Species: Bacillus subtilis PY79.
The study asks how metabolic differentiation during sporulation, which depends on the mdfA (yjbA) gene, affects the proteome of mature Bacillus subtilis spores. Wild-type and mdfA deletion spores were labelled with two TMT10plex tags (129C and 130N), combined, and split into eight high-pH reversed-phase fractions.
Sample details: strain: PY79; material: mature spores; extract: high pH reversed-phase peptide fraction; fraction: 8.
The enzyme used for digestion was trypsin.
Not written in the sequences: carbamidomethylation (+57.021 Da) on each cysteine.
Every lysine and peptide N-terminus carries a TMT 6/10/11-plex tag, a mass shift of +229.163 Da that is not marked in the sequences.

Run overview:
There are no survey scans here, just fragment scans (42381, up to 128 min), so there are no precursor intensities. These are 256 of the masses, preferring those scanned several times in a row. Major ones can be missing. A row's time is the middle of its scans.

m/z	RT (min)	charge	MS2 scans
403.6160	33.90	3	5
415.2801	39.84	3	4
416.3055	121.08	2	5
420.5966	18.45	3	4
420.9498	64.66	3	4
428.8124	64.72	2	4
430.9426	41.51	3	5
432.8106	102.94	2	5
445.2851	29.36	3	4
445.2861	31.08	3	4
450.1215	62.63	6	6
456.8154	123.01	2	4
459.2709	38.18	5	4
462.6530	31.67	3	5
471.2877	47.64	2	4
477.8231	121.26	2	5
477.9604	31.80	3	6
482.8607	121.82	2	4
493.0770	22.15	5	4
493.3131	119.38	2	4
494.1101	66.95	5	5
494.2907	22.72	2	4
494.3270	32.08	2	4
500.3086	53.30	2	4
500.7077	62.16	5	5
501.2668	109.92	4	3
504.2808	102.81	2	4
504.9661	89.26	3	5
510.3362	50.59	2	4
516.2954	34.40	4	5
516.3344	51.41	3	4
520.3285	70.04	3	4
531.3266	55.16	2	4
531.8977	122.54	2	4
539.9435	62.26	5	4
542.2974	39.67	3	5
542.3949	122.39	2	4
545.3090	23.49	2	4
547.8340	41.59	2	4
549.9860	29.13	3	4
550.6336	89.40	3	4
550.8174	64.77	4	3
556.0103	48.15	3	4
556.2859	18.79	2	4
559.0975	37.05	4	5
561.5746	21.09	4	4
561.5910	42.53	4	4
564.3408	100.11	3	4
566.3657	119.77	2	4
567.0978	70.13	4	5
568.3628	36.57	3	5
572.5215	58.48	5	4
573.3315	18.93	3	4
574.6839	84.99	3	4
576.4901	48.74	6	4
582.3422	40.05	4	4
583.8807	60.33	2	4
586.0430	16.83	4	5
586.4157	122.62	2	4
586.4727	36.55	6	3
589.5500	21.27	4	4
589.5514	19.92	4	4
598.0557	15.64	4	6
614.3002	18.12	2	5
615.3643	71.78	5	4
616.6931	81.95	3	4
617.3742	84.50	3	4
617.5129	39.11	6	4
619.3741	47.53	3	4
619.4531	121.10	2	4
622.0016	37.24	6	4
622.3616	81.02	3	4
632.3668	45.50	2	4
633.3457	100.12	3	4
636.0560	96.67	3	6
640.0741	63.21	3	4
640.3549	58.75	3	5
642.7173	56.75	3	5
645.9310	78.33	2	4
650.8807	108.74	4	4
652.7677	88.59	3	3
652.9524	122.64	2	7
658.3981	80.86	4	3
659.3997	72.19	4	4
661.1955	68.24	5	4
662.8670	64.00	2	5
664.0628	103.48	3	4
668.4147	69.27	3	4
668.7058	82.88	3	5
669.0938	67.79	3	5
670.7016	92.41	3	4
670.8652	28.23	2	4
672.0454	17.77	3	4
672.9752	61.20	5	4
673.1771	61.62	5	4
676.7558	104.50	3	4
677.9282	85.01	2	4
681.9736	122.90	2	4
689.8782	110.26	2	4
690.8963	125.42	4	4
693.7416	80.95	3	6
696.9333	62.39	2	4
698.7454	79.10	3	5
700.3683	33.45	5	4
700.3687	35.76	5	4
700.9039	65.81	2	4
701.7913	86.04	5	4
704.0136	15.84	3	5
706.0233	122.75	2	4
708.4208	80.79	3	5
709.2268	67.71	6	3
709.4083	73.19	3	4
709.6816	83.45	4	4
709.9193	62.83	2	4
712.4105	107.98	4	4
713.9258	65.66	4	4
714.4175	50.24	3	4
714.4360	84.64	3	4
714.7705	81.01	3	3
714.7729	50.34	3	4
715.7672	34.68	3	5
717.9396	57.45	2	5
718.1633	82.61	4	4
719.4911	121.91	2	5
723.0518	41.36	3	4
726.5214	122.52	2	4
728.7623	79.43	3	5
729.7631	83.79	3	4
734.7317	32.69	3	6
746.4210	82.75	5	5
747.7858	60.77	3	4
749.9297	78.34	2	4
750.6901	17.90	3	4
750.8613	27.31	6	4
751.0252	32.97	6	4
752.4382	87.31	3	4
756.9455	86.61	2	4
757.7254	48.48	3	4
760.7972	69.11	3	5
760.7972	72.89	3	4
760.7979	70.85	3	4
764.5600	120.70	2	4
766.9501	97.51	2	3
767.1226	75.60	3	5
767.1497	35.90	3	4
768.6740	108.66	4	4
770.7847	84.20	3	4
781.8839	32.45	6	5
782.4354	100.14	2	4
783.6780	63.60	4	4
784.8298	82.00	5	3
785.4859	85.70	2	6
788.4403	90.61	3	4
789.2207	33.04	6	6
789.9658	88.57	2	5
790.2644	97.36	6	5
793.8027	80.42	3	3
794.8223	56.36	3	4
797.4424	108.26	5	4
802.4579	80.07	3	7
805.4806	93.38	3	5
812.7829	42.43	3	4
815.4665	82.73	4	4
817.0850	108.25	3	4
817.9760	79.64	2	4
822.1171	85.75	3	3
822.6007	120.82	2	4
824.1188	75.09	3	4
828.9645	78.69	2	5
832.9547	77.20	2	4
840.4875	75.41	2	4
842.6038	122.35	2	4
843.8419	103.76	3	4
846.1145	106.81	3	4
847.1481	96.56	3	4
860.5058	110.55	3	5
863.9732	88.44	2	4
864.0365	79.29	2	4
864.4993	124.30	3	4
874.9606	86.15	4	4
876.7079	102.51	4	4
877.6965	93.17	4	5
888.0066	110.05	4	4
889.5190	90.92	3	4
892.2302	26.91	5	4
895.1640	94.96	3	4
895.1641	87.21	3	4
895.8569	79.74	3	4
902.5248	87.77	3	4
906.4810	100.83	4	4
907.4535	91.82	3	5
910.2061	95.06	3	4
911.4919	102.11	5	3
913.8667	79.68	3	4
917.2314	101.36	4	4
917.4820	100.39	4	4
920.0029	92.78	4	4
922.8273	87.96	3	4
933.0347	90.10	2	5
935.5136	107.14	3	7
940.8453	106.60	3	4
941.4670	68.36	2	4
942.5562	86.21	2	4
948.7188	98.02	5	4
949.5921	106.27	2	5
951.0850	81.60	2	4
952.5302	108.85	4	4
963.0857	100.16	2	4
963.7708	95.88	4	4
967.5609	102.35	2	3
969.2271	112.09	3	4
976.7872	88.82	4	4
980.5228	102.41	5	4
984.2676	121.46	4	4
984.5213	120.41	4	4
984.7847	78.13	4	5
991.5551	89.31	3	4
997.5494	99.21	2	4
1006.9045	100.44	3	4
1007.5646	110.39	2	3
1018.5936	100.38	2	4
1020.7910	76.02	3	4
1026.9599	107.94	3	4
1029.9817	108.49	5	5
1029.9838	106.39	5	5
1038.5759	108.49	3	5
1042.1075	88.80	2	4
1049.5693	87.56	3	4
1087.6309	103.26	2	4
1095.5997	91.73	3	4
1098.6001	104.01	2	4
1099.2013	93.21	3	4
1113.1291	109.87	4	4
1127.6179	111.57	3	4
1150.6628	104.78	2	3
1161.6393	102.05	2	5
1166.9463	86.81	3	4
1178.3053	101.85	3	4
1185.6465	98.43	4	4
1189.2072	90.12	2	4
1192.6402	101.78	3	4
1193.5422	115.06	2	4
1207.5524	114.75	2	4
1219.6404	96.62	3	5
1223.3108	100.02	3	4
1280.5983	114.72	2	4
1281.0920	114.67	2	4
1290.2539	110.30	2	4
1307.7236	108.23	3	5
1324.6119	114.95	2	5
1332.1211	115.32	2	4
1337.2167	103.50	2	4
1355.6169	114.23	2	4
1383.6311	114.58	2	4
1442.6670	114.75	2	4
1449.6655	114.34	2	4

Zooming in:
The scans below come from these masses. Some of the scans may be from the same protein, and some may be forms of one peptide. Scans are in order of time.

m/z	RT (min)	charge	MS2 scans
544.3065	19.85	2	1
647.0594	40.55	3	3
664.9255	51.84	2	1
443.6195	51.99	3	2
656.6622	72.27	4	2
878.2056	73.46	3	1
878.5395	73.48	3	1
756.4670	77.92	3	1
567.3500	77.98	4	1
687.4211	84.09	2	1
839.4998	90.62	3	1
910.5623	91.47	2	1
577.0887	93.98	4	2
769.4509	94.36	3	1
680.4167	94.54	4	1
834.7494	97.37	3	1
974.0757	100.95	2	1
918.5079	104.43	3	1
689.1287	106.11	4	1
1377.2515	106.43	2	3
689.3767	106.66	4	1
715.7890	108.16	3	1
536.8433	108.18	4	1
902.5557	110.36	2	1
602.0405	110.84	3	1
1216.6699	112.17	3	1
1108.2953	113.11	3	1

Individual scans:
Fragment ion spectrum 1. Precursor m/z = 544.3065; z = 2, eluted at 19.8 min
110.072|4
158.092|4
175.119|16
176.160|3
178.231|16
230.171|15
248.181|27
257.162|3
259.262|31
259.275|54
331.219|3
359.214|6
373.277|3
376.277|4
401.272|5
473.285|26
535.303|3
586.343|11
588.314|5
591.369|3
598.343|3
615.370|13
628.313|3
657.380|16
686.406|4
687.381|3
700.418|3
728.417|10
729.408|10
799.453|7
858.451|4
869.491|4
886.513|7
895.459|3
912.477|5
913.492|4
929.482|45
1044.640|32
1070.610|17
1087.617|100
Explained peaks:
| m/z | ion |
|---|---|
| 175.119 | y1 |
| 729.408 | y7 |
| 359.214 | b1 |
| 586.343 | b3 |
| 657.380 | b4 |
| 728.417 | b5 |
| 799.453 | b6 |
| 913.492 | b7 |
| 158.092 | y1-NH3 |
| 331.219 | a1 |
| 700.418 | a5 |
| 535.303 | precursor-H2O^2 |
| 1087.617 | precursor |
| 230.171 | tag ion |
Peptide matches:
1) ELNAAANR - 99%
From: Surfactin synthase subunit 2 (srfAB, Q04747)

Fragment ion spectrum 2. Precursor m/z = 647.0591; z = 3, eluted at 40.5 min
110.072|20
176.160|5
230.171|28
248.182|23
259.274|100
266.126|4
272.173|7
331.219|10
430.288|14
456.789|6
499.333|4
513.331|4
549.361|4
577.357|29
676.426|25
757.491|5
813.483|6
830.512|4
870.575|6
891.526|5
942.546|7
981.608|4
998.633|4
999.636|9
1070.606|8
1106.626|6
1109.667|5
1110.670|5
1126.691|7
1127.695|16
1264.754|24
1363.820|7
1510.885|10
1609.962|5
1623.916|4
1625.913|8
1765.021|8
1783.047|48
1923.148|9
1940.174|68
Explained peaks:
| m/z | ion |
|---|---|
| 272.173 | y2 |
| 757.491 | y4 |
| 870.575 | y5 |
| 998.633 | y6 |
| 1126.691 | y7 |
| 331.219 | b1 |
| 430.288 | b2 |
| 577.357 | b3 |
| 676.426 | b4 |
| 813.483 | b5 |
| 981.608 | y6-NH3 |
| 1109.667 | y7-NH3 |
| 549.361 | a3 |
| 110.072 | imm. H |
| 230.171 | tag ion |
| 1110.670 | y7-NH3 iso1 |
Peptide matches:
1) TVFVHQQLQKPR - 99%
From: Surfactin synthase subunit 2 (srfAB, Q04747)

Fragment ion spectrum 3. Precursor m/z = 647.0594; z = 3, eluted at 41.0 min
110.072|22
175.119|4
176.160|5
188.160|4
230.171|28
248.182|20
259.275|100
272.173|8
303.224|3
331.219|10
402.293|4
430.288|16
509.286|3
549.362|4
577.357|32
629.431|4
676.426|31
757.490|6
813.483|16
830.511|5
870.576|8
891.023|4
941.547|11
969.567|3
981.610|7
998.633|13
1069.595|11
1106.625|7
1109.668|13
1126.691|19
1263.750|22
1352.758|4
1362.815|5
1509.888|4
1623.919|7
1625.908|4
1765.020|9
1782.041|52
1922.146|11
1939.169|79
Same precursor as scan 2 and at about the same time. Recurring here: scan 2's b3, b4, b5, y2, y4, y5, y6 and y7.
Explained peaks:
| m/z | ion |
|---|---|
| 175.119 | y1 |
| 272.173 | y2 |
| 629.431 | y3 |
| 757.490 | y4 |
| 870.576 | y5 |
| 998.633 | y6 |
| 1126.691 | y7 |
| 1263.750 | y8 |
| 1362.815 | y9 |
| 1509.888 | y10 |
| 331.219 | b1 |
| 430.288 | b2 |
| 577.357 | b3 |
| 676.426 | b4 |
| 813.483 | b5 |
| 941.547 | b6 |
| 1069.595 | b7 |
| 981.610 | y6-NH3 |
| 1109.668 | y7-NH3 |
| 303.224 | a1 |
| 402.293 | a2 |
| 549.362 | a3 |
| 1939.169 | precursor |
| 110.072 | imm. H |
| 230.171 | tag ion |
Peptide matches:
1) TVFVHQQLQKPR - 99%
From: Surfactin synthase subunit 2 (srfAB, Q04747)

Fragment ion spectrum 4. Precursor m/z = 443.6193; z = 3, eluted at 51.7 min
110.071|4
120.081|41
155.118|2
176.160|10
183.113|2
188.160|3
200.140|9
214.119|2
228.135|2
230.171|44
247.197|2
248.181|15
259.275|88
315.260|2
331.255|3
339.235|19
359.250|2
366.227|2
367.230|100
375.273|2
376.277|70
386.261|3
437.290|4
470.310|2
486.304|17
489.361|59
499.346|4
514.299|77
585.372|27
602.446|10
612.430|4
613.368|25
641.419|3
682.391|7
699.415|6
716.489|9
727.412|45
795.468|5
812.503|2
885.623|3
Explained peaks:
| m/z | ion |
|---|---|
| 376.277 | y1 |
| 489.361 | y2 |
| 602.446 | y3 |
| 716.489 | y4 |
| 367.230 | b1 |
| 514.299 | b2 |
| 613.368 | b3 |
| 727.412 | b4 |
| 359.250 | y1-NH3 |
| 339.235 | a1 |
| 486.304 | a2 |
| 585.372 | a3 |
| 699.415 | a4 |
| 200.140 | int(NI-CO) |
| 214.119 | int(VN) |
| 228.135 | int(NI) |
| 110.071 | imm. H |
| 120.081 | imm. F |
| 230.171 | tag ion |
Peptide matches:
1) HFVNIIK - 99%
From: Surfactin synthase subunit 2 (srfAB, Q04747)

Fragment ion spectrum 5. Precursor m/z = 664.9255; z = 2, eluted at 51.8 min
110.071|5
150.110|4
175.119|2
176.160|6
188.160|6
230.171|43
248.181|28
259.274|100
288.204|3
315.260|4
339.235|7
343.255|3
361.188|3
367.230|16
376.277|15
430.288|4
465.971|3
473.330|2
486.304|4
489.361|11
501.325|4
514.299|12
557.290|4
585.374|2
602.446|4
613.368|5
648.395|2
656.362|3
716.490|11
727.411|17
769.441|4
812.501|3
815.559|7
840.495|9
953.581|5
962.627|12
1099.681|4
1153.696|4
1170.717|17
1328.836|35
Same neutral mass as scan 4, in a different charge state and at about the same time. Recurring here: scan 4's b1, b2, b3, b4, y1, y2, y3 and y4.
Explained peaks:
| m/z | ion |
|---|---|
| 376.277 | y1 |
| 489.361 | y2 |
| 602.446 | y3 |
| 716.490 | y4 |
| 815.559 | y5 |
| 962.627 | y6 |
| 367.230 | b1 |
| 514.299 | b2 |
| 613.368 | b3 |
| 727.411 | b4 |
| 840.495 | b5 |
| 953.581 | b6 |
| 339.235 | a1 |
| 486.304 | a2 |
| 585.374 | a3 |
| 812.501 | a5 |
| 361.188 | int(FVN) |
| 110.071 | imm. H |
| 230.171 | tag ion |
Peptide matches:
1) HFVNIIK - 99%
From: Surfactin synthase subunit 2 (srfAB, Q04747)

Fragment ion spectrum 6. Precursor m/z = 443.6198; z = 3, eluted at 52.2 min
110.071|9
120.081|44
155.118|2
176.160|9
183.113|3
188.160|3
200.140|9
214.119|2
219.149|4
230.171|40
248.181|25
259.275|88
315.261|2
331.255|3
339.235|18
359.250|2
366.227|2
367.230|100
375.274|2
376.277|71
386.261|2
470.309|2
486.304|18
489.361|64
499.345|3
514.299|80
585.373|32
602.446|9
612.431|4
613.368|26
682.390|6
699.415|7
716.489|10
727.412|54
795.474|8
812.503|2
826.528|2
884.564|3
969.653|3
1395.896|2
The same neutral mass as scan 5, in a different charge state and at about the same time. The peaks in common include that scan's b1, b2, b3, b4, y1, y2, y3 and y4.
Explained peaks:
| m/z | ion |
|---|---|
| 376.277 | y1 |
| 489.361 | y2 |
| 602.446 | y3 |
| 716.489 | y4 |
| 367.230 | b1 |
| 514.299 | b2 |
| 613.368 | b3 |
| 727.412 | b4 |
| 359.250 | y1-NH3 |
| 339.235 | a1 |
| 486.304 | a2 |
| 585.373 | a3 |
| 699.415 | a4 |
| 214.119 | int(VN) |
| 110.071 | imm. H |
| 120.081 | imm. F |
| 230.171 | tag ion |
Peptide matches:
1) HFVNIIK - 99%
From: Surfactin synthase subunit 2 (srfAB, Q04747)

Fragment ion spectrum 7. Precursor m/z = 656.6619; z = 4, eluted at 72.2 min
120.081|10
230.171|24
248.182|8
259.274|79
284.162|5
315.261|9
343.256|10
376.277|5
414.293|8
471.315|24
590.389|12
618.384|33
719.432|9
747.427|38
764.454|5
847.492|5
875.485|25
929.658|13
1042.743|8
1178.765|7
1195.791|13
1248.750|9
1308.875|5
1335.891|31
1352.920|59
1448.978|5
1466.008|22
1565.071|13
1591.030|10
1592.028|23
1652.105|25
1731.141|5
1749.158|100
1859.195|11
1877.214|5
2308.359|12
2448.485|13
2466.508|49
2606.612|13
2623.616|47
Explained peaks:
| m/z | ion |
|---|---|
| 376.277 | y1 |
| 929.658 | y4 |
| 1042.743 | y5 |
| 1352.920 | y8 |
| 1466.008 | y9 |
| 1565.071 | y10 |
| 1652.105 | y11 |
| 1749.158 | y12 |
| 1877.214 | y13 |
| 343.256 | b1 |
| 414.293 | b2 |
| 471.315 | b3 |
| 618.384 | b4 |
| 747.427 | b5 |
| 875.485 | b6 |
| 1335.891 | y8-NH3 |
| 1448.978 | y9-NH3 |
| 1731.141 | y12-H2O |
| 1859.195 | y13-H2O |
| 315.261 | a1 |
| 590.389 | a4 |
| 719.432 | a5 |
| 847.492 | a6 |
| 284.162 | int(PSV) |
| 120.081 | imm. F |
| 230.171 | tag ion |
Peptide matches:
1) LAGFEQPSVLPGRLPVKK - 99%
From: Surfactin synthase subunit 2 (srfAB, Q04747)

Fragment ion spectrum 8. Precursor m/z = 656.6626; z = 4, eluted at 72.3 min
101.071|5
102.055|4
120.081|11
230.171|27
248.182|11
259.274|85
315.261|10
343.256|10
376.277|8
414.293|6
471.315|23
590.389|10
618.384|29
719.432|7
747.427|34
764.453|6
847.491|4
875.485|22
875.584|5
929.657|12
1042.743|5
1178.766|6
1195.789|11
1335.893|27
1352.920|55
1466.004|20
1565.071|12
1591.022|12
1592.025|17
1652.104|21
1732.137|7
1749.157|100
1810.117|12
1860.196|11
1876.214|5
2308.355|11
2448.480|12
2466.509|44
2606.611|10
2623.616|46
The same precursor as scan 7 and at about the same time. Shared peaks include that scan's y1, y4, y5, y8, y9, y10, y11 and y12.
Explained peaks:
| m/z | ion |
|---|---|
| 376.277 | y1 |
| 929.657 | y4 |
| 1042.743 | y5 |
| 1352.920 | y8 |
| 1466.004 | y9 |
| 1565.071 | y10 |
| 1652.104 | y11 |
| 1749.157 | y12 |
| 343.256 | b1 |
| 414.293 | b2 |
| 471.315 | b3 |
| 618.384 | b4 |
| 747.427 | b5 |
| 875.485 | b6 |
| 1335.893 | y8-NH3 |
| 1732.137 | y12-NH3 |
| 1860.196 | y13-NH3 |
| 315.261 | a1 |
| 590.389 | a4 |
| 719.432 | a5 |
| 847.491 | a6 |
| 101.071 | imm. Q |
| 102.055 | imm. E |
| 120.081 | imm. F |
| 230.171 | tag ion |
Peptide matches:
1) LAGFEQPSVLPGRLPVKK - 99%
From: Surfactin synthase subunit 2 (srfAB, Q04747)

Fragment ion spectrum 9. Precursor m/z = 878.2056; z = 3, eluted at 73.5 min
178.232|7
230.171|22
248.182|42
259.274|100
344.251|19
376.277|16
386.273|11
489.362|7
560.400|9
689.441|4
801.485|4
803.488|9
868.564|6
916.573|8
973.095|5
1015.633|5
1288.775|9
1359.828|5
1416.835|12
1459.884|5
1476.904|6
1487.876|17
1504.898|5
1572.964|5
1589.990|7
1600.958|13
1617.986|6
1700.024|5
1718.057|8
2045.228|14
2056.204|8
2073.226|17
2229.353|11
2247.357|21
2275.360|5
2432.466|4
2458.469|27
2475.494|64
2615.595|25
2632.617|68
Explained peaks:
| m/z | ion |
|---|---|
| 376.277 | y1 |
| 489.362 | y2 |
| 560.400 | y3 |
| 689.441 | y4 |
| 803.488 | y5 |
| 916.573 | y6 |
| 1015.633 | y7 |
| 2247.357 | y20 |
| 386.273 | b1 |
| 1504.898 | b13 |
| 1617.986 | b14 |
| 2073.226 | b18 |
| 2229.353 | y20-H2O |
| 1288.775 | b10-NH3 |
| 1416.835 | b12-NH3 |
| 1487.876 | b13-NH3 |
| 1600.958 | b14-NH3 |
| 1700.024 | b15-NH3 |
| 2056.204 | b18-NH3 |
| 1476.904 | a13 |
| 1589.990 | a14 |
| 2045.228 | a18 |
| 2632.617 | precursor |
| 230.171 | tag ion |
Peptide matches:
1) RPTIGRPIANAGALVLNEALK - 90%
From: Surfactin synthase subunit 2 (srfAB, Q04747)

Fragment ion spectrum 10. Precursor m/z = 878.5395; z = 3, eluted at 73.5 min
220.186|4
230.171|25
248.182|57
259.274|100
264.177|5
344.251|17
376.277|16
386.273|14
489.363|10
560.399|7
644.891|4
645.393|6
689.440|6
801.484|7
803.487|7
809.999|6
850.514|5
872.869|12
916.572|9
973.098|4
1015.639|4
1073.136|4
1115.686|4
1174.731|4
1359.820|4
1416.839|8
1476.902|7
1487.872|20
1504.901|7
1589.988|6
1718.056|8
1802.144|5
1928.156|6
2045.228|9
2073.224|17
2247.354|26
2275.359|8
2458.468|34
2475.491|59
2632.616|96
Explained peaks:
| m/z | ion |
|---|---|
| 376.277 | y1 |
| 489.363 | y2 |
| 560.399 | y3 |
| 689.440 | y4 |
| 803.487 | y5 |
| 916.572 | y6 |
| 1015.639 | y7 |
| 2247.354 | y20 |
| 386.273 | b1 |
| 1504.901 | b13 |
| 2073.224 | b18 |
| 1174.731 | b9-NH3 |
| 644.891 | b10-NH3^2 |
| 1359.820 | b11-NH3 |
| 1416.839 | b12-NH3 |
| 1487.872 | b13-NH3 |
| 850.514 | b15-NH3^2 |
| 1476.902 | a13 |
| 2045.228 | a18 |
| 2632.616 | precursor |
| 230.171 | tag ion |
| 645.393 | b10-NH3^2 iso1 |
Peptide matches:
1) RPTIGRPIANAGALVLNEALK isolated at M+1 - 90%
From: Surfactin synthase subunit 2 (srfAB, Q04747)

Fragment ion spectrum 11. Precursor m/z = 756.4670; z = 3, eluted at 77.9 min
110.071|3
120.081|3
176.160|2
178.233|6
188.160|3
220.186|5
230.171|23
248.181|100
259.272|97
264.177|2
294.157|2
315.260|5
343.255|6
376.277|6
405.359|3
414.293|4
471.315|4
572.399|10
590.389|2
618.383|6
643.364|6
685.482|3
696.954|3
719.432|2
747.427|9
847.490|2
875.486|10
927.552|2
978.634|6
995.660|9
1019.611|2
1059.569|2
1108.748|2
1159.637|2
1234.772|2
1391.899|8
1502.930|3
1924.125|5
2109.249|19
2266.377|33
Explained peaks:
| m/z | ion |
|---|---|
| 376.277 | y1 |
| 572.399 | y3 |
| 685.482 | y4 |
| 995.660 | y7 |
| 1108.748 | y8 |
| 1391.899 | y11 |
| 1924.125 | y16 |
| 343.255 | b1 |
| 414.293 | b2 |
| 471.315 | b3 |
| 618.383 | b4 |
| 747.427 | b5 |
| 875.486 | b6 |
| 1059.569 | b8 |
| 978.634 | y7-NH3 |
| 1502.930 | y12-NH3 |
| 315.260 | a1 |
| 590.389 | a4 |
| 719.432 | a5 |
| 847.490 | a6 |
| 2266.377 | precursor |
| 120.081 | imm. F |
| 230.171 | tag ion |
Peptide matches:
1) LAGFEQPSVLPGRLPVK isolated at M+1 - 99%
From: Surfactin synthase subunit 2 (srfAB, Q04747)

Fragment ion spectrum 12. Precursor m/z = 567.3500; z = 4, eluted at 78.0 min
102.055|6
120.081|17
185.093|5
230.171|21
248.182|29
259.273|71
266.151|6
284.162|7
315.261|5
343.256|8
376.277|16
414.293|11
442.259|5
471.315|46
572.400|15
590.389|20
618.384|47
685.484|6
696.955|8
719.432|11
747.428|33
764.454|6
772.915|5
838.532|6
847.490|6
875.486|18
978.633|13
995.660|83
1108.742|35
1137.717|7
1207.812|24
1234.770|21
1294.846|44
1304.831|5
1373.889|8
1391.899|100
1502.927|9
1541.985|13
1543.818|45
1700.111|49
Relative to scan 7, this peptide measures about 357.25 Da lighter. Shared peaks include scan 7's b1, b2, b3, b4, b5, b6 and y1. Shifted by that mass: that scan's y4 to 572.400 (y3 here), y5 to 685.484 (y4 here), y8 to 995.660 (y7 here), y9 to 1108.742 (y8 here), y10 to 1207.812 (y9 here).
Explained peaks:
| m/z | ion |
|---|---|
| 376.277 | y1 |
| 572.400 | y3 |
| 685.484 | y4 |
| 995.660 | y7 |
| 1108.742 | y8 |
| 1207.812 | y9 |
| 1294.846 | y10 |
| 1391.899 | y11 |
| 343.256 | b1 |
| 414.293 | b2 |
| 471.315 | b3 |
| 618.384 | b4 |
| 747.428 | b5 |
| 875.486 | b6 |
| 978.633 | y7-NH3 |
| 1373.889 | y11-H2O |
| 1502.927 | y12-NH3 |
| 315.261 | a1 |
| 590.389 | a4 |
| 719.432 | a5 |
| 847.490 | a6 |
| 185.093 | int(PS) |
| 266.151 | int(PSV-H2O) |
| 284.162 | int(PSV) |
| 102.055 | imm. E |
| 120.081 | imm. F |
| 230.171 | tag ion |
Peptide matches:
1) LAGFEQPSVLPGRLPVK - 99%
From: Surfactin synthase subunit 2 (srfAB, Q04747)

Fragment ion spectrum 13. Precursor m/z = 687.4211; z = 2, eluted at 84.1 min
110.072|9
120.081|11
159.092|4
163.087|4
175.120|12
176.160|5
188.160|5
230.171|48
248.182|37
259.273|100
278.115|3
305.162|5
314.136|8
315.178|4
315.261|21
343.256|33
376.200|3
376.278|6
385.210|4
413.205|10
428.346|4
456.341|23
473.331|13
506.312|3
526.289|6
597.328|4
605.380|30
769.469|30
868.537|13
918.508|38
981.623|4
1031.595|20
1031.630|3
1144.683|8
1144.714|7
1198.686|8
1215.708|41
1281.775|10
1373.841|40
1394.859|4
Explained peaks:
| m/z | ion |
|---|---|
| 175.120 | y1 |
| 506.312 | y4 |
| 605.380 | y5 |
| 918.508 | y8 |
| 1031.595 | y9 |
| 343.256 | b1 |
| 456.341 | b2 |
| 769.469 | b5 |
| 868.537 | b6 |
| 981.623 | b7 |
| 305.162 | y2-NH3 |
| 376.200 | y3-NH3 |
| 315.261 | a1 |
| 428.346 | a2 |
| 1373.841 | precursor |
| 314.136 | int(PTD) |
| 413.205 | int(PTDV) |
| 526.289 | int(PTDVI) |
| 597.328 | int(PTDVIA) |
| 120.081 | imm. F |
| 230.171 | tag ion |
Peptide matches:
1) IIPTDVIAFR - 50%
2) IIPTDVLAFR - 50%
From: Surfactin synthase subunit 2 (srfAB, Q04747)

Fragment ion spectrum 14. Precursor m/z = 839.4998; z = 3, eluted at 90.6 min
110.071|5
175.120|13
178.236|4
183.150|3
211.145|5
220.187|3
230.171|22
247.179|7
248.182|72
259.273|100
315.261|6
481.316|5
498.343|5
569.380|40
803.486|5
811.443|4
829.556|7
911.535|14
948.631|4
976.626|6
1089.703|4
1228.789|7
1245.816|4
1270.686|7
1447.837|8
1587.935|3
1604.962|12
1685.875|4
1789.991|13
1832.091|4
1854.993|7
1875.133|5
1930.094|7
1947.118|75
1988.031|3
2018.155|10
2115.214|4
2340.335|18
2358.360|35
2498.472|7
Explained peaks:
| m/z | ion |
|---|---|
| 175.120 | y1 |
| 498.343 | y4 |
| 569.380 | y5 |
| 911.535 | y8 |
| 1270.686 | y11 |
| 829.556 | b3 |
| 976.626 | b4 |
| 1089.703 | b5 |
| 1245.816 | b6 |
| 1604.962 | b9 |
| 1832.091 | b11 |
| 1947.118 | b12 |
| 2018.155 | b13 |
| 2115.214 | b14 |
| 481.316 | y4-NH3 |
| 1228.789 | b6-NH3 |
| 1587.935 | b9-NH3 |
| 1930.094 | b12-NH3 |
| 315.261 | a1 |
| 948.631 | a4 |
| 183.150 | int(PL-CO) |
| 211.145 | int(PL) |
| 230.171 | tag ion |
Peptide matches:
1) IKEFIRPFDLNDAPLIR isolated at M+1 - 99%
From: Surfactin synthase subunit 2 (srfAB, Q04747)

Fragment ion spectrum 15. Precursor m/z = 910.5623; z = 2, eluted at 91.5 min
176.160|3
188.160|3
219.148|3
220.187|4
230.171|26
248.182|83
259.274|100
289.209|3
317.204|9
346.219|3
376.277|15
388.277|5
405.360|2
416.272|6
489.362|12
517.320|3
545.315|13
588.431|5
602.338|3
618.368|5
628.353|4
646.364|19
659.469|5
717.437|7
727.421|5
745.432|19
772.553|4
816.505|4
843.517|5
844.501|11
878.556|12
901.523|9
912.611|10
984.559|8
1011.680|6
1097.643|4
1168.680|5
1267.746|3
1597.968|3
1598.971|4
Explained peaks:
| m/z | ion |
|---|---|
| 376.277 | y1 |
| 489.362 | y2 |
| 588.431 | y3 |
| 659.469 | y4 |
| 772.553 | y5 |
| 317.204 | b1 |
| 416.272 | b2 |
| 545.315 | b3 |
| 646.364 | b4 |
| 745.432 | b5 |
| 844.501 | b6 |
| 901.523 | b7 |
| 912.611 | y7-CH4SO |
| 1011.680 | y8-CH4SO |
| 628.353 | b4-H2O |
| 727.421 | b5-H2O |
| 984.559 | b8-CH4SO |
| 1097.643 | b9-CH4SO |
| 1168.680 | b10-CH4SO |
| 1267.746 | b11-CH4SO |
| 289.209 | a1 |
| 388.277 | a2 |
| 517.320 | a3 |
| 618.368 | a4 |
| 717.437 | a5 |
| 816.505 | a6 |
| 878.556 | precursor-CH4SO^2 |
| 230.171 | tag ion |
Peptide matches:
1) SVETVVGM[Oxidation]LAVLK - 90%
From: Surfactin synthase subunit 2 (srfAB, Q04747)

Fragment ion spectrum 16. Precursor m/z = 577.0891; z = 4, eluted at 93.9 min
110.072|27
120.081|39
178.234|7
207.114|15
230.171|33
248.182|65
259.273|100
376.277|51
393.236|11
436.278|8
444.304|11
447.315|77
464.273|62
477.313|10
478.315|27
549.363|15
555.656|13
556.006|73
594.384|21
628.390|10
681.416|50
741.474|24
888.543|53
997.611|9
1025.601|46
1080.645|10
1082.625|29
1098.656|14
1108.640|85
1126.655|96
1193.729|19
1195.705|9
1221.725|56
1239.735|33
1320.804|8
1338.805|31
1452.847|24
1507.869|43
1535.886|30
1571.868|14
Explained peaks:
| m/z | ion |
|---|---|
| 376.277 | y1 |
| 447.315 | y2 |
| 594.384 | y3 |
| 681.416 | y4 |
| 444.304 | b2 |
| 628.390 | b4 |
| 741.474 | b5 |
| 888.543 | b6 |
| 1025.601 | b7 |
| 1126.655 | b8 |
| 1239.735 | b9 |
| 1338.805 | b10 |
| 1452.847 | b11 |
| 1108.640 | b8-H2O |
| 1221.725 | b9-H2O |
| 1320.804 | b10-H2O |
| 1535.886 | b12-H2O |
| 997.611 | a7 |
| 1098.656 | a8 |
| 110.072 | imm. H |
| 120.081 | imm. F |
| 230.171 | tag ion |
Peptide matches:
1) LTPSLFHTIVNTASFAK - 99%
From: Surfactin synthase subunit 2 (srfAB, Q04747)

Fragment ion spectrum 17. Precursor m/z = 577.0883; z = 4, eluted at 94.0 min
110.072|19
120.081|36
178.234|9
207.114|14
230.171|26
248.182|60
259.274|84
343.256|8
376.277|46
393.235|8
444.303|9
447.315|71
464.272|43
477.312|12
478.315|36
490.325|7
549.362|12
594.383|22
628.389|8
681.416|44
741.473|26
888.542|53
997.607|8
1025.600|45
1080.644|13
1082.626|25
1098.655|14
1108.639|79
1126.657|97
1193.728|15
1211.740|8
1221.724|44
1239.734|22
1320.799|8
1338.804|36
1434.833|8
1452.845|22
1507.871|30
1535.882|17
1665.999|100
Same precursor as scan 16 and at about the same time. Recurring here: scan 16's b8, b9, b10, b11, y1, y2, y3 and y4.
Explained peaks:
| m/z | ion |
|---|---|
| 376.277 | y1 |
| 447.315 | y2 |
| 594.383 | y3 |
| 681.416 | y4 |
| 343.256 | b1 |
| 444.303 | b2 |
| 628.389 | b4 |
| 741.473 | b5 |
| 888.542 | b6 |
| 1025.600 | b7 |
| 1126.657 | b8 |
| 1239.734 | b9 |
| 1338.804 | b10 |
| 1452.845 | b11 |
| 1108.639 | b8-H2O |
| 1221.724 | b9-H2O |
| 1320.799 | b10-H2O |
| 1434.833 | b11-H2O |
| 1535.882 | b12-H2O |
| 997.607 | a7 |
| 1098.655 | a8 |
| 1211.740 | a9 |
| 110.072 | imm. H |
| 120.081 | imm. F |
| 230.171 | tag ion |
Peptide matches:
1) LTPSLFHTIVNTASFAK - 99%
From: Surfactin synthase subunit 2 (srfAB, Q04747)

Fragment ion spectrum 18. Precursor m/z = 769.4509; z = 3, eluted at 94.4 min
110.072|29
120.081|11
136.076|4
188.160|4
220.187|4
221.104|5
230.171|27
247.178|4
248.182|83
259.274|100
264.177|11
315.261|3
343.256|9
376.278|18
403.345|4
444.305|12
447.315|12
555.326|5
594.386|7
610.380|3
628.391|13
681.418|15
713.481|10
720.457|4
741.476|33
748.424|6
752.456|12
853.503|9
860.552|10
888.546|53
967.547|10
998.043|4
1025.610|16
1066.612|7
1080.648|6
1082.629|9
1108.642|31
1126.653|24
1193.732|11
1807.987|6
Explained peaks:
| m/z | ion |
|---|---|
| 376.278 | y1 |
| 447.315 | y2 |
| 594.386 | y3 |
| 681.418 | y4 |
| 752.456 | y5 |
| 853.503 | y6 |
| 967.547 | y7 |
| 1066.612 | y8 |
| 343.256 | b1 |
| 444.305 | b2 |
| 628.391 | b4 |
| 741.476 | b5 |
| 888.546 | b6 |
| 1025.610 | b7 |
| 1126.653 | b8 |
| 610.380 | b4-H2O |
| 1108.642 | b8-H2O |
| 315.261 | a1 |
| 713.481 | a5 |
| 860.552 | a6 |
| 110.072 | imm. H |
| 120.081 | imm. F |
| 230.171 | tag ion |
Peptide matches:
1) LTPSLFHTIVNTASFAK isolated at M+1 - 99%
From: Surfactin synthase subunit 2 (srfAB, Q04747)

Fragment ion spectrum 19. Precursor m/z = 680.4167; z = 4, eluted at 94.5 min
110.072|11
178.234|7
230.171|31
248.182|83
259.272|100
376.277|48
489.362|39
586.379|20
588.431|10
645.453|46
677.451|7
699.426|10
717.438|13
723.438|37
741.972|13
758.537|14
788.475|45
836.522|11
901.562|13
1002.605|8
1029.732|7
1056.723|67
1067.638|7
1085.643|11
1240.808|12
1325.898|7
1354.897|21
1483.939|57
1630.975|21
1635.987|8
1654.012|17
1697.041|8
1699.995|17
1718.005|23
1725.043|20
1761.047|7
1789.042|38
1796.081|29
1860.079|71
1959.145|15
Explained peaks:
| m/z | ion |
|---|---|
| 376.277 | y1 |
| 489.362 | y2 |
| 588.431 | y3 |
| 645.453 | y4 |
| 758.537 | y5 |
| 1056.723 | b6 |
| 1240.808 | b8 |
| 677.451 | b9^2 |
| 741.972 | b10^2 |
| 230.171 | tag ion |
Peptide matches:
1) VGVLTKPSLEM[Oxidation]SAAVLGVLK isolated at M+3 - 85%
2) something unlisted - 15%
From: Surfactin synthase subunit 2 (srfAB, Q04747) (or a close relative)

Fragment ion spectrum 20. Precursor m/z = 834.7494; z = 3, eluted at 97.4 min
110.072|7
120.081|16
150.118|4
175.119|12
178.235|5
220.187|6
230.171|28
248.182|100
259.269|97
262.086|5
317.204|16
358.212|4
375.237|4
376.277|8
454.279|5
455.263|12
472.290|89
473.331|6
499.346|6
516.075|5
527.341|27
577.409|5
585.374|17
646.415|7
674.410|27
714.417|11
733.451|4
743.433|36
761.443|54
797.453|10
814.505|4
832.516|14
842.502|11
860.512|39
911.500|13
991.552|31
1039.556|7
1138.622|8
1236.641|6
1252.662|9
Explained peaks:
| m/z | ion |
|---|---|
| 175.119 | y1 |
| 375.237 | y3 |
| 472.290 | y4 |
| 585.374 | y5 |
| 714.417 | y6 |
| 317.204 | b1 |
| 527.341 | b3 |
| 674.410 | b4 |
| 761.443 | b5 |
| 860.512 | b6 |
| 991.552 | b7 |
| 1138.622 | b8 |
| 1252.662 | b9 |
| 358.212 | y3-NH3 |
| 454.279 | y4-H2O |
| 455.263 | y4-NH3 |
| 797.453 | y7-CH4SO |
| 911.500 | y8-CH4SO |
| 1039.556 | y9-CH4SO |
| 743.433 | b5-H2O |
| 842.502 | b6-H2O |
| 499.346 | a3 |
| 646.415 | a4 |
| 733.451 | a5 |
| 832.516 | a6 |
| 262.086 | int(NM[Oxidation]) |
| 120.081 | imm. F |
| 230.171 | tag ion |
Peptide matches:
1) SPLFSVMFNM[Oxidation]QNM[Oxidation]EIPSLR - 99%
From: Surfactin synthase subunit 2 (srfAB, Q04747)

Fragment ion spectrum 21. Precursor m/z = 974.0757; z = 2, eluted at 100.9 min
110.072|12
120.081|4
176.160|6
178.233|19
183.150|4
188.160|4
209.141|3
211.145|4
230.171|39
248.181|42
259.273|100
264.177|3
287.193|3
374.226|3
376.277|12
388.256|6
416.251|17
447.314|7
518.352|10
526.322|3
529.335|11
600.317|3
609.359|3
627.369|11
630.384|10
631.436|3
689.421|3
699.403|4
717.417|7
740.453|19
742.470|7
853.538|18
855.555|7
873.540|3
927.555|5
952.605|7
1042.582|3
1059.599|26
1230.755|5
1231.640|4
Explained peaks:
| m/z | ion |
|---|---|
| 376.277 | y1 |
| 447.314 | y2 |
| 518.352 | y3 |
| 631.436 | y4 |
| 873.540 | y6 |
| 1230.755 | y9 |
| 416.251 | b1 |
| 529.335 | b2 |
| 630.384 | b3 |
| 717.417 | b4 |
| 927.555 | b6 |
| 742.470 | y5-NH3 |
| 699.403 | b4-H2O |
| 388.256 | a1 |
| 689.421 | a4 |
| 600.317 | int(PLFNQ) |
| 120.081 | imm. F |
| 230.171 | tag ion |
Peptide matches:
1) WLTSPLFNQLAAK - 99%
From: Surfactin synthase subunit 2 (srfAB, Q04747)

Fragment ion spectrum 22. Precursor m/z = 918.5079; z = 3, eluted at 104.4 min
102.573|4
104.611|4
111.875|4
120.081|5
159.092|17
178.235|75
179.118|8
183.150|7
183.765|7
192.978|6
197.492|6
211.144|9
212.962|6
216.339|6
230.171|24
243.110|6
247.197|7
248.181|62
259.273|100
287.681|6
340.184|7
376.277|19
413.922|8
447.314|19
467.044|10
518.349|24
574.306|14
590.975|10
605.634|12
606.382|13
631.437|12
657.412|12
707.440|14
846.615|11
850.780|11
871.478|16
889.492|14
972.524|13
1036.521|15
Compared with scan 21, this peptide measures about 806.37 Da heavier. Shared peaks include that scan's y1, y2, y3 and y4.
Explained peaks:
| m/z | ion |
|---|---|
| 376.277 | y1 |
| 447.314 | y2 |
| 518.349 | y3 |
| 631.437 | y4 |
| 574.306 | b3 |
| 889.492 | b6 |
| 1036.521 | b7 |
| 871.478 | b6-H2O |
| 972.524 | b7-CH4SO |
| 120.081 | imm. F |
| 159.092 | imm. W |
| 230.171 | tag ion |
Peptide matches:
1) EQSITTM[Oxidation]WLTSPLFNQLAAK - 90%
From: Surfactin synthase subunit 2 (srfAB, Q04747)

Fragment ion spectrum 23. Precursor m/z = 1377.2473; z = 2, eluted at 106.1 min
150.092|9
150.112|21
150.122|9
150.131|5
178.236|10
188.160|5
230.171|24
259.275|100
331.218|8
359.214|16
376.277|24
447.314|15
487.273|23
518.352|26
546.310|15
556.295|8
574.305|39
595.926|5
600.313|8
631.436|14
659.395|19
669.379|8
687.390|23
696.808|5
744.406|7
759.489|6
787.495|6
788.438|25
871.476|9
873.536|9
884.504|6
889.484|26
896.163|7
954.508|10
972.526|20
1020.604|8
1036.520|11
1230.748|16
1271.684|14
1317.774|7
Same neutral mass as scan 22, at another charge, but 2 min later. The peaks in common include scan 22's b3, b6, b7, y1, y2, y3 and y4.
Explained peaks:
| m/z | ion |
|---|---|
| 376.277 | y1 |
| 447.314 | y2 |
| 518.352 | y3 |
| 631.436 | y4 |
| 759.489 | y5 |
| 873.536 | y6 |
| 1020.604 | y7 |
| 1230.748 | y9 |
| 1317.774 | y10 |
| 659.395 | y10^2 |
| 359.214 | b1 |
| 487.273 | b2 |
| 574.305 | b3 |
| 687.390 | b4 |
| 788.438 | b5 |
| 889.484 | b6 |
| 1036.520 | b7 |
| 556.295 | b3-H2O |
| 669.379 | b4-H2O |
| 871.476 | b6-H2O |
| 972.526 | b7-CH4SO |
| 1271.684 | b9-CH4SO |
| 331.218 | a1 |
| 546.310 | a3 |
| 600.313 | int(PLFNQ) |
| 230.171 | tag ion |
Peptide matches:
1) EQSITTM[Oxidation]WLTSPLFNQLAAK - 99%
From: Surfactin synthase subunit 2 (srfAB, Q04747)

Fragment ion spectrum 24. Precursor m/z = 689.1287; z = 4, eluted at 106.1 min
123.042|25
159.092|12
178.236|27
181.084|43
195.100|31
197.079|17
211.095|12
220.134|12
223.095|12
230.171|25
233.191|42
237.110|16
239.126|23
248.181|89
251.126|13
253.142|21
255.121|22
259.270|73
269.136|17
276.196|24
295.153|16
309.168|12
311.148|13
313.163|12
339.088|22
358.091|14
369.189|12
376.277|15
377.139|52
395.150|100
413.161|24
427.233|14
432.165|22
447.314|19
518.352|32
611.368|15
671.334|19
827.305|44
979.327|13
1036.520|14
The same neutral mass as scan 23, at another charge and at about the same time. Recurring here: that scan's b7, y1, y2 and y3.
Explained peaks:
| m/z | ion |
|---|---|
| 376.277 | y1 |
| 447.314 | y2 |
| 518.352 | y3 |
| 1036.520 | b7 |
| 159.092 | imm. W |
| 230.171 | tag ion |
Peptide matches:
1) EQSITTM[Oxidation]WLTSPLFNQLAAK - 60%
2) something unlisted - 40%
From: Surfactin synthase subunit 2 (srfAB, Q04747), if the peptide is right

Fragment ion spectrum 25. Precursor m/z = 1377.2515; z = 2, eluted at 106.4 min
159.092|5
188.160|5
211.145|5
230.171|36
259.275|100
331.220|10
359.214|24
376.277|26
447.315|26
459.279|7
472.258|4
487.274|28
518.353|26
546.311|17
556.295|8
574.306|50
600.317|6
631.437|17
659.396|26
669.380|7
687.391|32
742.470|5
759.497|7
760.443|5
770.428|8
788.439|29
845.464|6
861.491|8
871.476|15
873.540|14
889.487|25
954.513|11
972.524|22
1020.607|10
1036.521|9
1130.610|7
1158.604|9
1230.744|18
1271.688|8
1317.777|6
The same precursor as scan 23 and at about the same time. The peaks in common include scan 23's y3, y4, y5, y6, y7, y9, y10 and y10^2.
Explained peaks:
| m/z | ion |
|---|---|
| 376.277 | y1 |
| 447.315 | y2 |
| 518.353 | y3 |
| 631.437 | y4 |
| 759.497 | y5 |
| 873.540 | y6 |
| 1020.607 | y7 |
| 1230.744 | y9 |
| 1317.777 | y10 |
| 659.396 | y10^2 |
| 359.214 | b1 |
| 487.274 | b2 |
| 574.306 | b3 |
| 687.391 | b4 |
| 788.439 | b5 |
| 889.487 | b6 |
| 1036.521 | b7 |
| 742.470 | y5-NH3 |
| 556.295 | b3-H2O |
| 669.380 | b4-H2O |
| 770.428 | b5-H2O |
| 871.476 | b6-H2O |
| 972.524 | b7-CH4SO |
| 1158.604 | b8-CH4SO |
| 1271.688 | b9-CH4SO |
| 331.220 | a1 |
| 459.279 | a2 |
| 546.311 | a3 |
| 760.443 | a5 |
| 861.491 | a6 |
| 211.145 | int(PL) |
| 472.258 | int(PLFN) |
| 600.317 | int(PLFNQ) |
| 159.092 | imm. W |
| 230.171 | tag ion |
Peptide matches:
1) EQSITTM[Oxidation]WLTSPLFNQLAAK - 99%
From: Surfactin synthase subunit 2 (srfAB, Q04747)

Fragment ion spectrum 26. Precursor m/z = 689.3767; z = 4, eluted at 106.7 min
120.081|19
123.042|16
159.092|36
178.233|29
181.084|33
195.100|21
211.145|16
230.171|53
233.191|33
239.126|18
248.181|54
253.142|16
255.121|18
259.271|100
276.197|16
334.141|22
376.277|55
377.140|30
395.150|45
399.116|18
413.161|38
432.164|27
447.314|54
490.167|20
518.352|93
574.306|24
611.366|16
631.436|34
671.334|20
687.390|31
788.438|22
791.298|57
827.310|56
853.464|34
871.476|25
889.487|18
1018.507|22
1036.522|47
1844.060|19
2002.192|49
Explained peaks:
| m/z | ion |
|---|---|
| 376.277 | y1 |
| 447.314 | y2 |
| 518.352 | y3 |
| 631.436 | y4 |
| 574.306 | b3 |
| 687.390 | b4 |
| 788.438 | b5 |
| 889.487 | b6 |
| 1036.522 | b7 |
| 871.476 | b6-H2O |
| 1018.507 | b7-H2O |
| 120.081 | imm. F |
| 159.092 | imm. W |
| 230.171 | tag ion |
Peptide matches:
1) EQSITTM[Oxidation]WLTSPLFNQLAAK isolated at M+1 - 40%
2) EQSITTM[Oxidation]WLTSPLFN[Deamidated]QLAAK - 40%
3) EQSITTM[Oxidation]WLTSPLFNQ[Deamidated]LAAK - 10%
From: Surfactin synthase subunit 2 (srfAB, Q04747)

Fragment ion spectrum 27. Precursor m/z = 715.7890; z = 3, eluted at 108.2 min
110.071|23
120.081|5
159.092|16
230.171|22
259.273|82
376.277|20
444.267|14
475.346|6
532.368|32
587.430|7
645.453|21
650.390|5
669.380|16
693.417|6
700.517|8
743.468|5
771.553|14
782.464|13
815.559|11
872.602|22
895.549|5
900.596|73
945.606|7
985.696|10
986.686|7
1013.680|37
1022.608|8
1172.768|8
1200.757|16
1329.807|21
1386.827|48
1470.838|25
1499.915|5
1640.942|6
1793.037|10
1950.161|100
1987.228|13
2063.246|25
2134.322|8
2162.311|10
Explained peaks:
| m/z | ion |
|---|---|
| 376.277 | y1 |
| 475.346 | y2 |
| 532.368 | y3 |
| 645.453 | y4 |
| 815.559 | y6 |
| 587.430 | b1 |
| 700.517 | b2 |
| 771.553 | b3 |
| 900.596 | b4 |
| 1013.680 | b5 |
| 693.417 | b8^2 |
| 872.602 | a4 |
| 159.092 | imm. W |
| 230.171 | tag ion |
Peptide matches:
1) KLAEIWEGILGVK isolated at M+2 - 99%
From: Surfactin synthase subunit 2 (srfAB, Q04747)

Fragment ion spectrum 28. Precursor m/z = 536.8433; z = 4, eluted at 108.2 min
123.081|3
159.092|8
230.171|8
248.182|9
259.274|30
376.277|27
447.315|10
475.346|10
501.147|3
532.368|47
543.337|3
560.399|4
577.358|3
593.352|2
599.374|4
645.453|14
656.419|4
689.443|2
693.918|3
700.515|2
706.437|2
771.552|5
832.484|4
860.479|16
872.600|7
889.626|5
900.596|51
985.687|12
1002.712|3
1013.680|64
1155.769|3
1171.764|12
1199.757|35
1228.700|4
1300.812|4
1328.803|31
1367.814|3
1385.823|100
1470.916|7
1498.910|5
Explained peaks:
| m/z | ion |
|---|---|
| 376.277 | y1 |
| 475.346 | y2 |
| 532.368 | y3 |
| 645.453 | y4 |
| 700.515 | b2 |
| 771.552 | b3 |
| 900.596 | b4 |
| 1013.680 | b5 |
| 1199.757 | b6 |
| 1328.803 | b7 |
| 1385.823 | b8 |
| 1498.910 | b9 |
| 1367.814 | b8-H2O |
| 872.600 | a4 |
| 985.687 | a5 |
| 1171.764 | a6 |
| 1300.812 | a7 |
| 1470.916 | a9 |
| 159.092 | imm. W |
| 230.171 | tag ion |
Peptide matches:
1) KLAEIWEGILGVK isolated at M+1 - 99%
From: Surfactin synthase subunit 2 (srfAB, Q04747)

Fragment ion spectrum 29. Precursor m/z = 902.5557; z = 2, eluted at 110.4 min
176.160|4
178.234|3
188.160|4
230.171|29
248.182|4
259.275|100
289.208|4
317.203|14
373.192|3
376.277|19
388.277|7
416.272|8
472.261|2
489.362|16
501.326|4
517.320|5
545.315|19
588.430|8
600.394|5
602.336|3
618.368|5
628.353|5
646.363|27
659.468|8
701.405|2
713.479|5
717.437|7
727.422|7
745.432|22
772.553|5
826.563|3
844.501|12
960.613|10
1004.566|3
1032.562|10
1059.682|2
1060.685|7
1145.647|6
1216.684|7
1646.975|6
Relative to scan 15, this peptide measures about 16.01 Da lighter. Recurring here: scan 15's b4, b5, b6, y1, y2, y3, y4 and y5.
Explained peaks:
| m/z | ion |
|---|---|
| 376.277 | y1 |
| 489.362 | y2 |
| 588.430 | y3 |
| 659.468 | y4 |
| 772.553 | y5 |
| 960.613 | y7 |
| 1059.682 | y8 |
| 317.203 | b1 |
| 416.272 | b2 |
| 545.315 | b3 |
| 646.363 | b4 |
| 745.432 | b5 |
| 844.501 | b6 |
| 1032.562 | b8 |
| 1145.647 | b9 |
| 1216.684 | b10 |
| 628.353 | b4-H2O |
| 727.422 | b5-H2O |
| 289.208 | a1 |
| 388.277 | a2 |
| 517.320 | a3 |
| 618.368 | a4 |
| 717.437 | a5 |
| 1004.566 | a8 |
| 373.192 | int(GMLA) |
| 230.171 | tag ion |
Peptide matches:
1) SVETVVGMLAVLK - 99%
From: Surfactin synthase subunit 2 (srfAB, Q04747)

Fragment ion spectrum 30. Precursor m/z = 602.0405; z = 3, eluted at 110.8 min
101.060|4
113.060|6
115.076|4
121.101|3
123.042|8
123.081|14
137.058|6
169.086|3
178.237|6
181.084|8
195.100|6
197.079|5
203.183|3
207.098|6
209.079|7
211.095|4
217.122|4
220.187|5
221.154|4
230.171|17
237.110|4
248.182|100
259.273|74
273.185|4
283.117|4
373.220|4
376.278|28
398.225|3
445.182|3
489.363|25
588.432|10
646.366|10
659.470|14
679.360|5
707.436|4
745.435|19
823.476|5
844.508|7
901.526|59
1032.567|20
The same neutral mass as scan 29, in a different charge state and at about the same time. Recurring here: scan 29's b4, b5, b6, b8, y1, y2, y3 and y4.
Explained peaks:
| m/z | ion |
|---|---|
| 376.278 | y1 |
| 489.363 | y2 |
| 588.432 | y3 |
| 659.470 | y4 |
| 646.366 | b4 |
| 745.435 | b5 |
| 844.508 | b6 |
| 901.526 | b7 |
| 1032.567 | b8 |
| 230.171 | tag ion |
Peptide matches:
1) SVETVVGMLAVLK - 99%
From: Surfactin synthase subunit 2 (srfAB, Q04747)

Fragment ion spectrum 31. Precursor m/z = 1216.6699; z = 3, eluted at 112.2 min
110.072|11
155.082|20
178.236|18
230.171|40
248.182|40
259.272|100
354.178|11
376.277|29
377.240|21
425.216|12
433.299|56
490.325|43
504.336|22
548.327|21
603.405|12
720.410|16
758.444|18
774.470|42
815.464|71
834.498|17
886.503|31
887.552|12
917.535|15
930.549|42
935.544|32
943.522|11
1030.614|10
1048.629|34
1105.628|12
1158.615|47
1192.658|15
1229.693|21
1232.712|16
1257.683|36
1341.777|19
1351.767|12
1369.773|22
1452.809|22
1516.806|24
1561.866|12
Explained peaks:
| m/z | ion |
|---|---|
| 376.277 | y1 |
| 433.299 | y2 |
| 548.327 | y3 |
| 720.410 | y5 |
| 930.549 | y7 |
| 1229.693 | y10 |
| 834.498 | b5 |
| 935.544 | b6 |
| 1048.629 | b7 |
| 1232.712 | b9 |
| 1369.773 | b10 |
| 1516.806 | b11 |
| 917.535 | b6-H2O |
| 1030.614 | b7-H2O |
| 1351.767 | b10-H2O |
| 1452.809 | b11-CH4SO |
| 1341.777 | a10 |
| 110.072 | imm. H |
| 230.171 | tag ion |
Peptide matches:
1) YQLSLTLPSHM[Oxidation]IPAFFVQVDAIPLTAN[Deamidated]GK isolated at M+1 - 90%
From: Surfactin synthase subunit 2 (srfAB, Q04747)

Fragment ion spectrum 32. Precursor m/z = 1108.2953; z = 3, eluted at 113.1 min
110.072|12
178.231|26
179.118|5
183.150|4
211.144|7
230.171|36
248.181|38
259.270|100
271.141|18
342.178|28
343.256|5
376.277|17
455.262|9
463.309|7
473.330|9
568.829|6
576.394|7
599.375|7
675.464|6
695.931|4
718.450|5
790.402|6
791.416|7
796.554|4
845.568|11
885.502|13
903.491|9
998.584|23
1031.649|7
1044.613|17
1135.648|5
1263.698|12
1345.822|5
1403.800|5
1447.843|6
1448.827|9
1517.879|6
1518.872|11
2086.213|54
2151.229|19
Explained peaks:
| m/z | ion |
|---|---|
| 376.277 | y1 |
| 463.309 | y2 |
| 576.394 | y3 |
| 675.464 | y4 |
| 845.568 | y6 |
| 1031.649 | y7 |
| 343.256 | b1 |
| 599.375 | b3 |
| 885.502 | b6 |
| 998.584 | b7 |
| 1135.648 | b8 |
| 1263.698 | b9 |
| 110.072 | imm. H |
| 230.171 | tag ion |
Peptide matches:
1) IQQTANLHQVTGPN[Deamidated]LFQAVWGIVLSK isolated at M+1 - 60%
2) IQQTANLHQVTGPNLFQ[Deamidated]AVWGIVLSK isolated at M+1 - 15%
3) IQQTANLHQVTGPNLFQAVWGIVLSK isolated at M+2 - 10%
From: Surfactin synthase subunit 2 (srfAB, Q04747)

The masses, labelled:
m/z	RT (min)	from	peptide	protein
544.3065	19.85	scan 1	ELNAAANR	srfAB
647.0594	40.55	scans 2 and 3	TVFVHQQLQKPR	srfAB
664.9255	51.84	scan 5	HFVNIIK	srfAB
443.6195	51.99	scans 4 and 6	HFVNIIK	srfAB
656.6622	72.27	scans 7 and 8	LAGFEQPSVLPGRLPVKK	srfAB
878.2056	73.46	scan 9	RPTIGRPIANAGALVLNEALK	srfAB
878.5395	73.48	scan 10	RPTIGRPIANAGALVLNEALK isolated at M+1	srfAB
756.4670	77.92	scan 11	LAGFEQPSVLPGRLPVK isolated at M+1	srfAB
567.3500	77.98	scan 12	LAGFEQPSVLPGRLPVK	srfAB
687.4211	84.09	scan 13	IIPTDVIAFR (I or L uncertain)	srfAB
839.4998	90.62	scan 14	IKEFIRPFDLNDAPLIR isolated at M+1	srfAB
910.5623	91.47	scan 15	SVETVVGM[Oxidation]LAVLK	srfAB
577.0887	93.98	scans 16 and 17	LTPSLFHTIVNTASFAK	srfAB
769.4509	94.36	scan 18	LTPSLFHTIVNTASFAK isolated at M+1	srfAB
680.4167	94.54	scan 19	VGVLTKPSLEM[Oxidation]SAAVLGVLK isolated at M+3	srfAB (or a close relative)
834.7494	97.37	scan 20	SPLFSVMFNM[Oxidation]QNM[Oxidation]EIPSLR	srfAB
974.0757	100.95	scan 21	WLTSPLFNQLAAK	srfAB
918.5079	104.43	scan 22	EQSITTM[Oxidation]WLTSPLFNQLAAK	srfAB
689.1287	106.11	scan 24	EQSITTM[Oxidation]WLTSPLFNQLAAK (uncertain)	srfAB, if the peptide is right
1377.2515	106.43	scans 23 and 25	EQSITTM[Oxidation]WLTSPLFNQLAAK	srfAB
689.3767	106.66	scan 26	EQSITTM[Oxidation]WLTSPLFNQLAAK isolated at M+1 (uncertain)	srfAB
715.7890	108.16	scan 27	KLAEIWEGILGVK isolated at M+2	srfAB
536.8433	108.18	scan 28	KLAEIWEGILGVK isolated at M+1	srfAB
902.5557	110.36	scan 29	SVETVVGMLAVLK	srfAB
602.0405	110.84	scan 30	SVETVVGMLAVLK	srfAB
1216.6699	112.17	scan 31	YQLSLTLPSHM[Oxidation]IPAFFVQVDAIPLTAN[Deamidated]GK isolated at M+1	srfAB
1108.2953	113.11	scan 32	IQQTANLHQVTGPN[Deamidated]LFQAVWGIVLSK isolated at M+1 (uncertain)	srfAB

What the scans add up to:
- Scans 1, 2, 3, 4, 5, 6, 7, 8, 9, 10, 11, 12, 13, 14, 15, 16, 17, 18, 19, 20, 21, 22, 23, 25, 26, 27, 28, 29, 30, 31 and 32: 17 peptides of Surfactin synthase subunit 2 (srfAB, Q04747). These scans cover residues 65-76, 203-220, 240-265, 495-502, 525-537, 694-713, 973-985, 1383-1401, 1454-1460, 1734-1750, 1767-1776, 1813-1833, 1956-1984, 2187-2203 and 2594-2613 of its 3583 residues. 1 of the peptides could also come from a close relative. Scan 24 may belong here too.